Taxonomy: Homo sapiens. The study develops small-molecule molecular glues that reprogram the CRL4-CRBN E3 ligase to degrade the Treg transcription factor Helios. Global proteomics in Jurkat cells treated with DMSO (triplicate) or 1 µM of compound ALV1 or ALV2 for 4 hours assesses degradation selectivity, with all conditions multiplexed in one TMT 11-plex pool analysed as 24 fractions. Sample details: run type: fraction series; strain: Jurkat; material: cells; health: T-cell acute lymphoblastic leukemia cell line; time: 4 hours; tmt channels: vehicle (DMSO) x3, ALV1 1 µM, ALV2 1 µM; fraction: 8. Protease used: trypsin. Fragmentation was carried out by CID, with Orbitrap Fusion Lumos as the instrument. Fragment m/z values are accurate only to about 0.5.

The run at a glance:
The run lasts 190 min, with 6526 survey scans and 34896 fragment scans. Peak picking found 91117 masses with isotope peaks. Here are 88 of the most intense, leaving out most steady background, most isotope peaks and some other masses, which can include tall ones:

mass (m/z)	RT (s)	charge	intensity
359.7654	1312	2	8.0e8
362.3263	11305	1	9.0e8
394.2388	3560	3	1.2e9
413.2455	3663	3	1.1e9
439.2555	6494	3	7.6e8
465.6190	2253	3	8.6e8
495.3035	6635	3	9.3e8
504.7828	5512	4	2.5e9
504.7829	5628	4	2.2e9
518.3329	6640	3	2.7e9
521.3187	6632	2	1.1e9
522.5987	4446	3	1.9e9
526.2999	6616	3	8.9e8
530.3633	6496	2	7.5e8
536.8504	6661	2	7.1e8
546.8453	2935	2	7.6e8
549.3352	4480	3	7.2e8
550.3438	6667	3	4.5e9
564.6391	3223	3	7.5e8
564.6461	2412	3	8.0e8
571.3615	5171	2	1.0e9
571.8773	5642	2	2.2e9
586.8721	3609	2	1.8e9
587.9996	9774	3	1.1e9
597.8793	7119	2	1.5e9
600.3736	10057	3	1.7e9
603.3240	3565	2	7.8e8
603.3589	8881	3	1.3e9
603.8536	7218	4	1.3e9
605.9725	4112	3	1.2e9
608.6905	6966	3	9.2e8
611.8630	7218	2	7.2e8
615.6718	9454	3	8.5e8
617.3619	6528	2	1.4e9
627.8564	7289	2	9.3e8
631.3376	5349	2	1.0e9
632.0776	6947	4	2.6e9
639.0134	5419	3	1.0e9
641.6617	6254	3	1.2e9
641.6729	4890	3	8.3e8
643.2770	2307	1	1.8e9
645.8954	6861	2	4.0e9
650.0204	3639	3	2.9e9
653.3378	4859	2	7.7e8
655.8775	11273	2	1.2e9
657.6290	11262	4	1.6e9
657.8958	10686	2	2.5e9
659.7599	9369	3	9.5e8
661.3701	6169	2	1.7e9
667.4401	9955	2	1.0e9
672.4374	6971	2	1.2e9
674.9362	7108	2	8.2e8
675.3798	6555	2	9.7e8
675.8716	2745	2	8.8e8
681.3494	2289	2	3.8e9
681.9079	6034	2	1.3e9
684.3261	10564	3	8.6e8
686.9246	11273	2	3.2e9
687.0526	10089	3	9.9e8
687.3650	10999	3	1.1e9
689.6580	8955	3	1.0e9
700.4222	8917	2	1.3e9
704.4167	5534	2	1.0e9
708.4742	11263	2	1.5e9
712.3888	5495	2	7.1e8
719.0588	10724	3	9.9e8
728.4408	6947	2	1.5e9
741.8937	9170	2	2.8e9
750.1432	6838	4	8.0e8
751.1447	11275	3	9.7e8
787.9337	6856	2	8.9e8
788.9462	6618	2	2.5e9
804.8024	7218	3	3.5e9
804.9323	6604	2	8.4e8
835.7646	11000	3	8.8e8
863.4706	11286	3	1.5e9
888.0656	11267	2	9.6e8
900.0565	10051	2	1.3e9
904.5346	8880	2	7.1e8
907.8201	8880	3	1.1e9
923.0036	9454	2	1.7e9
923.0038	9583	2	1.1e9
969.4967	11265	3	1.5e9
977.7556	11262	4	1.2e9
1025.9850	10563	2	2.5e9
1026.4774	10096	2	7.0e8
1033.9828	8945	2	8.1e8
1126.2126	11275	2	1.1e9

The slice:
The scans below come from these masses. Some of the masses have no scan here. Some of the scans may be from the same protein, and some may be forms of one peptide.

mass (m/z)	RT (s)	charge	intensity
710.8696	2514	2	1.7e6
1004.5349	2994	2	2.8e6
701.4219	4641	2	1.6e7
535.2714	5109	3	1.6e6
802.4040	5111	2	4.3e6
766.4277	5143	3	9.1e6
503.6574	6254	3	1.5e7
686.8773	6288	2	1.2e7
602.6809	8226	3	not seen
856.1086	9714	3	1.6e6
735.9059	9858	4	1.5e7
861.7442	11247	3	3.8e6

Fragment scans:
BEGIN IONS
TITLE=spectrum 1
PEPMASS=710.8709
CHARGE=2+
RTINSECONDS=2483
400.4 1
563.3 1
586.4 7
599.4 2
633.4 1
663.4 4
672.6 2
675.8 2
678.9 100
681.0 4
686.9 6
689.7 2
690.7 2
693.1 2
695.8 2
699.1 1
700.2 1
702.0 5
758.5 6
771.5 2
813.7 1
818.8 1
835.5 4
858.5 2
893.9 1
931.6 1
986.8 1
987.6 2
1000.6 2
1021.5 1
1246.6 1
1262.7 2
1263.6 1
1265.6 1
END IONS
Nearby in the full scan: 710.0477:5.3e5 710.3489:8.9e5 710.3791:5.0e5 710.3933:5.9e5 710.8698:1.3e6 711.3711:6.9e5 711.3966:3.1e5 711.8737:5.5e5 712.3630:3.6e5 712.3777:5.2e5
Interpreted peaks:
663.4,y5
835.5,y7 +GD
586.4,b4
758.5,b6 +GD
1000.6,b8 +LE
702.0,parent-H2O^2+
Rank 1: (tmt)-AVADGDLEM(ox)VR - strong, 90%

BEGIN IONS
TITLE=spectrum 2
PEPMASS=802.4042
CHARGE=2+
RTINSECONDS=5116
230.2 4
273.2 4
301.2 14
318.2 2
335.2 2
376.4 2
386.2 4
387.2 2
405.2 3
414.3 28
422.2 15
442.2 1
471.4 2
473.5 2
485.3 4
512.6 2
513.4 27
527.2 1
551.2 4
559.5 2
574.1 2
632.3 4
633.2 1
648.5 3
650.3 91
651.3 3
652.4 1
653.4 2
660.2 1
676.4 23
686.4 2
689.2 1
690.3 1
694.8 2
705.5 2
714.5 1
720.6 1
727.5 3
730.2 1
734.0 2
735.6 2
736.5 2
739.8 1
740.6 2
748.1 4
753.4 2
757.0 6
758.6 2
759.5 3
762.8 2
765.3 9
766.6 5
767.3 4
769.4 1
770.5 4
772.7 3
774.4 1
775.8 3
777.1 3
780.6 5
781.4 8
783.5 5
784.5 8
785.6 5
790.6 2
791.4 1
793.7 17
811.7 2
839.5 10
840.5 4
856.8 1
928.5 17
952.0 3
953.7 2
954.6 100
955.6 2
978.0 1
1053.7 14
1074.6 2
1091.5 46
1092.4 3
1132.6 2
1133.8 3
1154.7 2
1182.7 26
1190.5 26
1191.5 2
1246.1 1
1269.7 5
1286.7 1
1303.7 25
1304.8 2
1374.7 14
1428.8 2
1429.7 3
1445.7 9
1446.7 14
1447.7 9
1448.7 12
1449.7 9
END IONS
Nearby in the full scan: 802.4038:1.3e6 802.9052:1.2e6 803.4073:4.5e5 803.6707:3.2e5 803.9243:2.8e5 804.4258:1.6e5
Interpreted peaks:
335.2,y2 +C(cam)R
422.2,y3 +S
551.2,y4 +E
650.3,y5 +V
765.3,y6 +D
928.5,y7 +Y
1091.5,y8 +Y
1190.5,y9 +V
1303.7,y10 +L
301.2,b1 +(tmt)-A
414.3,b2 +L
513.4,b3 +V
676.4,b4 +Y
839.5,b5 +Y
954.6,b6 +D
1053.7,b7 +V
1182.7,b8 +E
1269.7,b9 +S
1429.7,b10 +C(cam)
318.2,y2-NH3
405.2,y3-NH3
632.3,y5-H2O
1074.6,y8-NH3
273.2,a1
485.3,a3
648.5,a4
793.7,parent-H2O^2+
633.2,y5-H2O isotope
651.3,y5 isotope
840.5,b5 isotope
955.6,b6 isotope
1092.4,y8 isotope
1191.5,y9 isotope
1304.8,y10 isotope
Rank 1: (tmt)-ALVYYDVESC(cam)R - very strong, 99%

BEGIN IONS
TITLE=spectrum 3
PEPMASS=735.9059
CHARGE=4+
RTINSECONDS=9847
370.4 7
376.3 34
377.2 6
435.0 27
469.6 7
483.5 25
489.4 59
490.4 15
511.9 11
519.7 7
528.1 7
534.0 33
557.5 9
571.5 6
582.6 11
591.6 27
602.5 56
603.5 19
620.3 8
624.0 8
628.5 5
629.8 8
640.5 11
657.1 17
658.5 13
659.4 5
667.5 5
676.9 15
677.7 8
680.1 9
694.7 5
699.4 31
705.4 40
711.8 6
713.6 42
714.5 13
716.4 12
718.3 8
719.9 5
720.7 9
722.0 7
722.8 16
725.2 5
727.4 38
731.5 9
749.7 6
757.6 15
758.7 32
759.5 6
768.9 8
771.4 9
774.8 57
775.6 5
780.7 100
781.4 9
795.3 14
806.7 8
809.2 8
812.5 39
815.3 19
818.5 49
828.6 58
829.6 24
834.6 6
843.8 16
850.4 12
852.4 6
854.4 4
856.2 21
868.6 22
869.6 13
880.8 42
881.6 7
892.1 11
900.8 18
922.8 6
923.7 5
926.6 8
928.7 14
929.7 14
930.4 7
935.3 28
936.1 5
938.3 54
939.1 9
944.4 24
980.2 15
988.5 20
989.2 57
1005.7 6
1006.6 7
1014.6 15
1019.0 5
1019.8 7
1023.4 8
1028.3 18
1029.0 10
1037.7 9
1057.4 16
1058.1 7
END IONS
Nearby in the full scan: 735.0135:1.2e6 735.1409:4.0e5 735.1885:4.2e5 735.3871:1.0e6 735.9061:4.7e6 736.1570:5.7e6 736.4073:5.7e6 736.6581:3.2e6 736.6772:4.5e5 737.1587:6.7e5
Interpreted peaks:
376.3,y1 +K(tmt)
489.4,y2 +L
602.5,y3 +I
731.5,y4 +E
868.6,y5 +H
435.0,y5^2+
657.1,y9^2+
713.6,y10^2+ +L
880.8,y13^2+ +GNY
938.3,y14^2+ +D
988.5,y15^2+ +T
1057.4,y16^2+ +H
705.4,y16^3+
557.5,b3 +(tmt)-TLI
658.5,b4 +T
757.6,b5 +V
828.6,b6 +A
483.5,b7^2+ +H
534.0,b8^2+ +T
591.6,b9^2+ +D
676.9,b11^2+ +GN
758.7,b12^2+ +Y
815.3,b13^2+ +L
780.7,b19^3+
818.5,b20^3+ +I
640.5,b4-H2O
377.2,y1 isotope
490.4,y2 isotope
603.5,y3 isotope
659.4,b4 isotope
829.6,b6 isotope
869.6,y5 isotope
Rank 1: (tmt)-TLITVAHTDGNYLGNSWHEILK(tmt) - very strong, 99%

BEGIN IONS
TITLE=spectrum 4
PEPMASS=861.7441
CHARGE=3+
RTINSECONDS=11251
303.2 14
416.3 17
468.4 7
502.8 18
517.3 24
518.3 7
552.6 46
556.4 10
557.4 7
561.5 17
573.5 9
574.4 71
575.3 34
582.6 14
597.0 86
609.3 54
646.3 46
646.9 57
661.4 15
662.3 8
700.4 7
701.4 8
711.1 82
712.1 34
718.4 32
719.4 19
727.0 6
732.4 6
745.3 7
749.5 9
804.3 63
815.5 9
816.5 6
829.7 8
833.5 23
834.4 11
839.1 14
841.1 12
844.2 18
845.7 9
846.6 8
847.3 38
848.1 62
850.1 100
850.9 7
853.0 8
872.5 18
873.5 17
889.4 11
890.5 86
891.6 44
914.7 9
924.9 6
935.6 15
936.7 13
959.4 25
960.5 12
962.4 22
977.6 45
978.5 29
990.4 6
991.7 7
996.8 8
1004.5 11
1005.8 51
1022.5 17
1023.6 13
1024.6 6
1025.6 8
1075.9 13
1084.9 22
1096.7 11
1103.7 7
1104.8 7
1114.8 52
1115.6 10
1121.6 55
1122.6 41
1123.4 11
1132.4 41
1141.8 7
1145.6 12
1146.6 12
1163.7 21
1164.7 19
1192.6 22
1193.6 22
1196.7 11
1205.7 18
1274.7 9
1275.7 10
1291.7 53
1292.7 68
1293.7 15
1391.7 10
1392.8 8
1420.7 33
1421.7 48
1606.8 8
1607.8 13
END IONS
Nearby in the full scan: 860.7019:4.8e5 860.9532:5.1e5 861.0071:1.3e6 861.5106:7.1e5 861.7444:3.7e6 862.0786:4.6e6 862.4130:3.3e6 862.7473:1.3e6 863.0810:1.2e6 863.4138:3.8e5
Interpreted peaks:
303.2,y2 +QR
416.3,y3 +L
517.3,y4 +T
574.4,y5 +G
661.4,y6 +S
718.4,y7 +G
833.5,y8 +D
890.5,y9 +G
977.6,y10 +S
1163.7,y11 +W
582.6,y11^2+
1292.7,y12 +E
1391.7,y13 +V
749.5,b5
935.6,b7 +DA
468.4,b7^2+
1022.5,b8 +S
1121.6,b9 +V
561.5,b9^2+
1192.6,b10 +A
597.0,b10^2+
1291.7,b11 +V
646.3,b11^2+
1420.7,b12 +E
711.1,b12^2+
1606.8,b13 +W
804.3,b13^2+
847.3,b14^2+ +S
1005.8,b18^2+
556.4,y5-H2O
700.4,y7-H2O
701.4,y7-NH3
815.5,y8-H2O
872.5,y9-H2O
1145.6,y11-H2O
1146.6,y11-NH3
573.5,y11-H2O^2+
1274.7,y12-H2O
1275.7,y12-NH3
1004.5,b8-H2O
1103.7,b9-H2O
518.3,y4 isotope
575.3,y5 isotope
662.3,y6 isotope
719.4,y7 isotope
834.4,y8 isotope
891.6,y9 isotope
978.5,y10 isotope
1023.6,b8 isotope
1122.6,b9 isotope
1293.7,y12 isotope
1392.8,y13 isotope
Rank 1: (tmt)-FEGGEDASVAVEWSGDGSGTLQR - very strong, 99%

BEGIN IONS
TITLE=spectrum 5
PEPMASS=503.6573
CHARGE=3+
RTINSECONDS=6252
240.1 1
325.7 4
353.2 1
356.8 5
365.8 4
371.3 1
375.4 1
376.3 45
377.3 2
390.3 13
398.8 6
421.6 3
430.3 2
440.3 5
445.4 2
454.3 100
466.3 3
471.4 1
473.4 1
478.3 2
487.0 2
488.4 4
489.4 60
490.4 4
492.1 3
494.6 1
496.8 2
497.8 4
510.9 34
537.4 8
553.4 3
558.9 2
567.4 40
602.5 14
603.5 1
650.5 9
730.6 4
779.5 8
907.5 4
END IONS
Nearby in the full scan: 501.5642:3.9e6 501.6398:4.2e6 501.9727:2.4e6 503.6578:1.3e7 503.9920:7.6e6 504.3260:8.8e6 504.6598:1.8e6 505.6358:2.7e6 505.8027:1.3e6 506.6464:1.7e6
Interpreted peaks:
376.3,y1 +K(tmt)
489.4,y2 +L
602.5,y3 +L
730.6,y4 +Q
365.8,y4^2+
430.3,y5^2+ +E
487.0,y6^2+ +I
466.3,b2 +(tmt)-HV
537.4,b3 +A
650.5,b4 +I
325.7,b4^2+
779.5,b5 +E
390.3,b5^2+
907.5,b6 +Q
454.3,b6^2+
510.9,b7^2+ +L
567.4,b8^2+ +L
497.8,parent-H2O^3+
377.3,y1 isotope
490.4,y2 isotope
603.5,y3 isotope
Rank 1: (tmt)-HVAIEQLLK(tmt) - very strong, 99%

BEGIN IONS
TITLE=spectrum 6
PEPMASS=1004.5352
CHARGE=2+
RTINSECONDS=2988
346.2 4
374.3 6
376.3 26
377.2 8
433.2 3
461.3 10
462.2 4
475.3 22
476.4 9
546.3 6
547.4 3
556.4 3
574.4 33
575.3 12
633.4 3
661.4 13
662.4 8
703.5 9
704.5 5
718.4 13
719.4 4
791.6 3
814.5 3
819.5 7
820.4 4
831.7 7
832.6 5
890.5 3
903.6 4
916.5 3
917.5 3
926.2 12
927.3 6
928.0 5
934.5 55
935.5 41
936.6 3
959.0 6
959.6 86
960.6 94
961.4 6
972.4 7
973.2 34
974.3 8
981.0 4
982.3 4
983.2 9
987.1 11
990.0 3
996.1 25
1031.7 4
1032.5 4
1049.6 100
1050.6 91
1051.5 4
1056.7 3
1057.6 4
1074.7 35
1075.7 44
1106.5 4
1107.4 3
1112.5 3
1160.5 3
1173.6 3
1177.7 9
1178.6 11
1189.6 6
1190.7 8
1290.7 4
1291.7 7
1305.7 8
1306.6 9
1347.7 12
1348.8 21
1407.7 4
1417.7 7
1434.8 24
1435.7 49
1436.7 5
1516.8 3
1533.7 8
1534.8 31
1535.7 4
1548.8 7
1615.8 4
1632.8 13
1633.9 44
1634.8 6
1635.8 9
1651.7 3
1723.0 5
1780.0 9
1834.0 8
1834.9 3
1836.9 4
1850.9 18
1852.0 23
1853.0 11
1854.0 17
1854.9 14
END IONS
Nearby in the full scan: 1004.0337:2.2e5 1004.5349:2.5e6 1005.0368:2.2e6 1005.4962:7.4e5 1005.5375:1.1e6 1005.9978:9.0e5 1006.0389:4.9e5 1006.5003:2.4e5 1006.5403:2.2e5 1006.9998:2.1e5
Interpreted peaks:
376.3,y1 +K(tmt)
475.3,y2 +V
703.5,y4 +EV
831.7,y5 +Q
959.6,y7 +GA
1074.7,y8 +D
1189.6,y9 +D
1290.7,y10 +T
1347.7,y11 +G
1434.8,y12 +S
374.3,b2 +(tmt)-GS
461.3,b3 +S
661.4,b5 +LS
718.4,b6 +G
819.5,b7 +T
934.5,b8 +D
1049.6,b9 +D
1106.5,b10 +G
1177.7,b11 +A
1305.7,b12 +Q
1533.7,b14 +EV
1632.8,b15 +V
814.5,y5-NH3
1056.7,y8-H2O
1057.6,y8-NH3
916.5,b8-H2O
1516.8,b14-NH3
1615.8,b15-NH3
346.2,a2
546.3,a4
633.4,a5
791.6,a7
574.4,b4 or y3
377.2,y1 isotope
462.2,b3 isotope
476.4,y2 isotope
704.5,y4 isotope
719.4,b6 isotope
820.4,b7 isotope
935.5,b8 isotope
1107.4,b10 isotope
Rank 1: (tmt)-GSSLSGTDDGAQEVVK(tmt) - very strong, 99%

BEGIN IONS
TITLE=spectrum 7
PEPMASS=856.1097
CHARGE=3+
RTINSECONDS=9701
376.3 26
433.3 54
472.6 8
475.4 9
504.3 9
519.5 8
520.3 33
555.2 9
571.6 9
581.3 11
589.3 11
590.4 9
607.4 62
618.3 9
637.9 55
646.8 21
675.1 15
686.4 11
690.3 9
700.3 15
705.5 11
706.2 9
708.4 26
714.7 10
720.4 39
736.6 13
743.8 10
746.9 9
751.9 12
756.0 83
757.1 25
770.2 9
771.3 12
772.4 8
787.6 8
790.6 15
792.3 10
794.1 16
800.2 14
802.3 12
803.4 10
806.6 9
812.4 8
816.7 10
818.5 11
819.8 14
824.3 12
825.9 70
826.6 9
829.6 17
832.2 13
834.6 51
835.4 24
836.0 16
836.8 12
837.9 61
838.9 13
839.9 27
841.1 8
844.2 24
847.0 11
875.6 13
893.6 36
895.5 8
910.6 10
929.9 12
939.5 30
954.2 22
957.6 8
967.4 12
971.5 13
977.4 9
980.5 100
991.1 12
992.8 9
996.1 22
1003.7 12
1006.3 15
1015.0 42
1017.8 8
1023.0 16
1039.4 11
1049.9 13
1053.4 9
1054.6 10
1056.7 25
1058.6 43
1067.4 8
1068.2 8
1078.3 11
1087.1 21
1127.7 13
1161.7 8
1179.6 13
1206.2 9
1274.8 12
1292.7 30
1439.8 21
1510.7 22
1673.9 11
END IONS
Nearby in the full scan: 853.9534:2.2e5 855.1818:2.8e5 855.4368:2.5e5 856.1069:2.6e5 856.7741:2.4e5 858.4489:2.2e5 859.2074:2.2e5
Interpreted peaks:
376.3,y1 +K(tmt)
433.3,y2 +G
520.3,y3 +S
607.4,y4 +S
708.4,y5 +T
893.6,y7 +GQ
1056.7,y8 +Y
1127.7,y9 +A
1274.8,y10 +F
637.9,y10^2+
686.4,b4
1179.6,b9
1292.7,b10 +I
646.8,b10^2+
1439.8,b11 +F
720.4,b11^2+
1510.7,b12 +A
756.0,b12^2+
837.9,b13^2+ +Y
929.9,b15^2+ +GQ
980.5,b16^2+ +T
1067.4,b18^2+ +SS
818.5,y6-H2O
746.9,b12-H2O^2+
1015.0,b17-H2O^2+
1058.6,b18-H2O^2+
1087.1,b19-H2O^2+
Rank 1: (tmt)-DVLEGYN(deam)GTIFAYGQTSSGK(tmt) - strong, 95%

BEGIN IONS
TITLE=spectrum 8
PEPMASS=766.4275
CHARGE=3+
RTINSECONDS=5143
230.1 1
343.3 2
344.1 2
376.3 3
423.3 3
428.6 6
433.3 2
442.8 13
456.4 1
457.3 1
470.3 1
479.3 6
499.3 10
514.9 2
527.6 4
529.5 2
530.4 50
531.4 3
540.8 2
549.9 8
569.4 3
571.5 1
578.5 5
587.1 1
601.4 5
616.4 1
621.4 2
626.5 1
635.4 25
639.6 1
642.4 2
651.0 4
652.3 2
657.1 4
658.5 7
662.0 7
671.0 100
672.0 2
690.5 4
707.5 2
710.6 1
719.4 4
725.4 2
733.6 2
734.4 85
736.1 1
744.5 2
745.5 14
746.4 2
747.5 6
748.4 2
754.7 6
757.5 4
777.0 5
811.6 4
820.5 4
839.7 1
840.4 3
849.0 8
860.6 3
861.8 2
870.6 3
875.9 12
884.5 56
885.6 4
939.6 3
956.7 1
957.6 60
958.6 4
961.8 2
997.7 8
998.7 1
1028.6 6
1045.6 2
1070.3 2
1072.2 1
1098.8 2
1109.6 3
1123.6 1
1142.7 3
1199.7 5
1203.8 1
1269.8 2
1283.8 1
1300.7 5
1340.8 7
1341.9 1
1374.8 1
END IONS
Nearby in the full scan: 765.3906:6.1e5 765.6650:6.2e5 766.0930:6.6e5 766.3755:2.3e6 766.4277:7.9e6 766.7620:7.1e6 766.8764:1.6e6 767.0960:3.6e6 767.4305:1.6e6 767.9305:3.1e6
Interpreted peaks:
376.3,y1 +K(tmt)
530.4,y3 +PG
601.4,y4 +A
658.5,y5 +G
745.5,y6 +S
860.6,y7 +D
957.6,y8 +P
479.3,y8^2+
1028.6,y9 +A
1142.7,y10 +N
1199.7,y11 +G
1300.7,y12 +T
651.0,y12^2+
707.5,y13^2+ +I
690.5,b4
747.5,b5 +G
442.8,b6^2+ +H
997.7,b7 +I
1098.8,b8 +T
549.9,b8^2+
578.5,b9^2+ +G
1269.8,b10 +N
635.4,b10^2+
1340.8,b11 +A
671.0,b11^2+
777.0,b13^2+ +PD
820.5,b14^2+ +S
849.0,b15^2+ +G
939.6,y8-H2O
569.4,b9-H2O^2+
662.0,b11-H2O^2+
811.6,b14-H2O^2+
499.3,b7^2+ or a3
875.9,b16-H2O^2+ or b16-NH3^2+
884.5,b6 or b16^2+
531.4,y3 isotope
746.4,y6 isotope
748.4,b5 isotope
958.6,y8 isotope
998.7,b7 isotope
1341.9,b11 isotope
Rank 1: (tmt)-LIAYGHITGNAPDSGAPGK(tmt) - very strong, 99%

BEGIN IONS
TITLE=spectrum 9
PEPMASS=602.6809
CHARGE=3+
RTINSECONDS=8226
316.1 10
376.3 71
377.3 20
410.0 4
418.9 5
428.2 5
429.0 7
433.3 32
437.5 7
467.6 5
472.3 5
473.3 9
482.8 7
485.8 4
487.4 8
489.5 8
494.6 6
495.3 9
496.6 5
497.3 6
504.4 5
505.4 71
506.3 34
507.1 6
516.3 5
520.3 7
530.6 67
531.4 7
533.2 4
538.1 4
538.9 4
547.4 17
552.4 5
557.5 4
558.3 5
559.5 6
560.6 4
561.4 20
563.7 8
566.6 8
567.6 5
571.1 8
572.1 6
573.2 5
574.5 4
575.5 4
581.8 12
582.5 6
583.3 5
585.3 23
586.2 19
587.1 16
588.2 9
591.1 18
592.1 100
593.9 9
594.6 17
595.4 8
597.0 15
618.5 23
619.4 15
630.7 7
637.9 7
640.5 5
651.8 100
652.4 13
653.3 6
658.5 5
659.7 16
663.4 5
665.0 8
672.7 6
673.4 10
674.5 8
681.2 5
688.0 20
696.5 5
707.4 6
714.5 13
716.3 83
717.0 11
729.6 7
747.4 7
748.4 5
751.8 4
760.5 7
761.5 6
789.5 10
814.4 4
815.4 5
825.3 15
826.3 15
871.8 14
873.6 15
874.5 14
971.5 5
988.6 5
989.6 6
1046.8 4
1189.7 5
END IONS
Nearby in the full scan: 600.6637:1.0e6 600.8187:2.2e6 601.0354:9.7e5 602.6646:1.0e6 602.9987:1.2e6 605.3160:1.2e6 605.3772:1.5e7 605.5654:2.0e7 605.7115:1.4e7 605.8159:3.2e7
Interpreted peaks:
376.3,y1 +K(tmt)
505.4,y2 +Q(deam)
618.5,y3 +L
747.4,y4 +E
659.7,y10^2+
673.4,b5
760.5,b6 +S
873.6,b7 +I
988.6,b8 +D
530.6,b9^2+ +A
651.8,b11^2+ +EL
716.3,b12^2+ +Q(deam)
593.9,y9-H2O^2+
597.0,parent-H2O^3+
377.3,y1 isotope
Rank 1: (tmt)-SATLASIDAELQ(deam)K(tmt) - very strong, 99%

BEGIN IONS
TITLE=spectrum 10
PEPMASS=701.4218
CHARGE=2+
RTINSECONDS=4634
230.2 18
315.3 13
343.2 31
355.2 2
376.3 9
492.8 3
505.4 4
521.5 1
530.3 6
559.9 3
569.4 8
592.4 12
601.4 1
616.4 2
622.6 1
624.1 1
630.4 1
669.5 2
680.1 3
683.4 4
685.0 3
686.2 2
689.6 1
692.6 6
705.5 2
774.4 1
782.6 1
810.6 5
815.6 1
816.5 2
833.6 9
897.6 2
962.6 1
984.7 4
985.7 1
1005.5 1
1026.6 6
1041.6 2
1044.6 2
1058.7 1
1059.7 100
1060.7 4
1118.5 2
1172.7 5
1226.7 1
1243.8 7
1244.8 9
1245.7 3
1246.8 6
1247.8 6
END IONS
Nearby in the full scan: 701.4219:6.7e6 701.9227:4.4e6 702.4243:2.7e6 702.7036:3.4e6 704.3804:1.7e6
Interpreted peaks:
376.3,y1 +K(tmt)
505.4,y2 +E
592.4,y3 +S
705.5,y4 +L
833.6,y5 +Q
1059.7,y7 +PE
530.3,y7^2+
343.2,b1 +(tmt)-L
569.4,b3 +PE
810.6,b5 +QL
897.6,b6 +S
1026.6,b7 +E
815.6,y5-H2O
816.5,y5-NH3
1041.6,y7-H2O
315.3,a1
692.6,parent-H2O^2+
1060.7,y7 isotope
Rank 1: (tmt)-LPEQLSEK(tmt) - very strong, 99%

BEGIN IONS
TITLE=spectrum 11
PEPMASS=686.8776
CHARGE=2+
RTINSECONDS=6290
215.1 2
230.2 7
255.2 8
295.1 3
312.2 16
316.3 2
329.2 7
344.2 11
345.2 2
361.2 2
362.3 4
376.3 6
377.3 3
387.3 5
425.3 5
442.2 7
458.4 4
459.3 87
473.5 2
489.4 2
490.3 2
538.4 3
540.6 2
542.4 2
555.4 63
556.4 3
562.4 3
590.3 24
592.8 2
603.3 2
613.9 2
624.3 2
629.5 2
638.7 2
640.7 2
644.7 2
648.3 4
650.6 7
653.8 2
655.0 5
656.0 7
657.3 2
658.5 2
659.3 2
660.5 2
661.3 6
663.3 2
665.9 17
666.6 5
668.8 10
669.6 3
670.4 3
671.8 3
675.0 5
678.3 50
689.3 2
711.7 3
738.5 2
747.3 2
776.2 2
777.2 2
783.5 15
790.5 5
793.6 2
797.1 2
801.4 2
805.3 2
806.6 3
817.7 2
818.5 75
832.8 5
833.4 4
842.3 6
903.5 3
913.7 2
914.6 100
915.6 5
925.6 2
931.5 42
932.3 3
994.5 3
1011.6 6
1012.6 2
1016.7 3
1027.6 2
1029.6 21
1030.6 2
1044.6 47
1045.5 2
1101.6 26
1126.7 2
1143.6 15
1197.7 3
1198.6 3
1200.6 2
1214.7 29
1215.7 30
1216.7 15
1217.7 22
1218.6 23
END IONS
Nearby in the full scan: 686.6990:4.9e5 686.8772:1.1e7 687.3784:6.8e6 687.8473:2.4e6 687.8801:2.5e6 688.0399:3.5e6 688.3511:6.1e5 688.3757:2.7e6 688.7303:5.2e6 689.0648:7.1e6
Interpreted peaks:
329.2,y3 +GPR
555.4,y5 +LL
783.5,y7 +VE
914.6,y8 +M
1029.6,y9 +D
344.2,b1 +(tmt)-N
459.3,b2 +D
590.3,b3 +M
689.3,b4 +V
818.5,b5 +E
931.5,b6 +L
1044.6,b7 +L
1101.6,b8 +G
255.2,y2-NH3
312.2,y3-NH3
425.3,y4-NH3
538.4,y5-NH3
1011.6,y9-H2O
801.4,b5-NH3
1027.6,b7-NH3
316.3,a1
661.3,a4
790.5,a5
903.5,a6
678.3,parent-H2O^2+
556.4,y5 isotope
915.6,y8 isotope
1030.6,y9 isotope
1045.5,b7 isotope
Rank 1: (tmt)-NDMVELLGPR - very strong, 99%

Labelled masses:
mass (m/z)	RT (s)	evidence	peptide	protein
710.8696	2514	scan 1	(tmt)-AVADGDLEM(ox)VR	ANKRD27
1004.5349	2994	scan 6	(tmt)-GSSLSGTDDGAQEVVK(tmt)	ARFGEF2
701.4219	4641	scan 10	(tmt)-LPEQLSEK(tmt)	ARFGEF2
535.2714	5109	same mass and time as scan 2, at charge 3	(tmt)-ALVYYDVESC(cam)R	ANKRD27
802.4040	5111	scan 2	(tmt)-ALVYYDVESC(cam)R	ANKRD27
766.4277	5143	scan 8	(tmt)-LIAYGHITGNAPDSGAPGK(tmt)	ARFGEF2
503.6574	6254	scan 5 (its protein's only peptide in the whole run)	(tmt)-HVAIEQLLK(tmt)	EURL (rests on one peptide)
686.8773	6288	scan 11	(tmt)-NDMVELLGPR	AFG3L2
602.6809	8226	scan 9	(tmt)-SATLASIDAELQ(deam)K(tmt)	KIF5B
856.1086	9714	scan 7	(tmt)-DVLEGYN(deam)GTIFAYGQTSSGK(tmt)	KIF5B (or a close relative)
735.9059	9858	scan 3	(tmt)-TLITVAHTDGNYLGNSWHEILK(tmt)	ARFGEF2 (or a close relative)
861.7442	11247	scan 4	(tmt)-FEGGEDASVAVEWSGDGSGTLQR	KLC4

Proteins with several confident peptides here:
- Scans 1 and 2: 2 peptides of Ankyrin repeat domain-containing protein 27 (ANKRD27, Q96NW4). These scans cover residues 547-557 and 676-686 of its 1050 residues.
- Scans 3, 6, 8 and 10: 4 peptides of Brefeldin A-inhibited guanine nucleotide-exchange protein 2 (ARFGEF2, Q9Y6D5). These scans cover residues 94-112, 275-290, 973-994 and 1387-1394 of its 1785 residues. 1 of the peptides could also come from a close relative.
- Scans 7 and 9: 2 peptides of Kinesin-1 heavy chain (KIF5B, P33176). These scans cover residues 72-91 and 527-539 of its 963 residues. 1 of the peptides could also come from a close relative.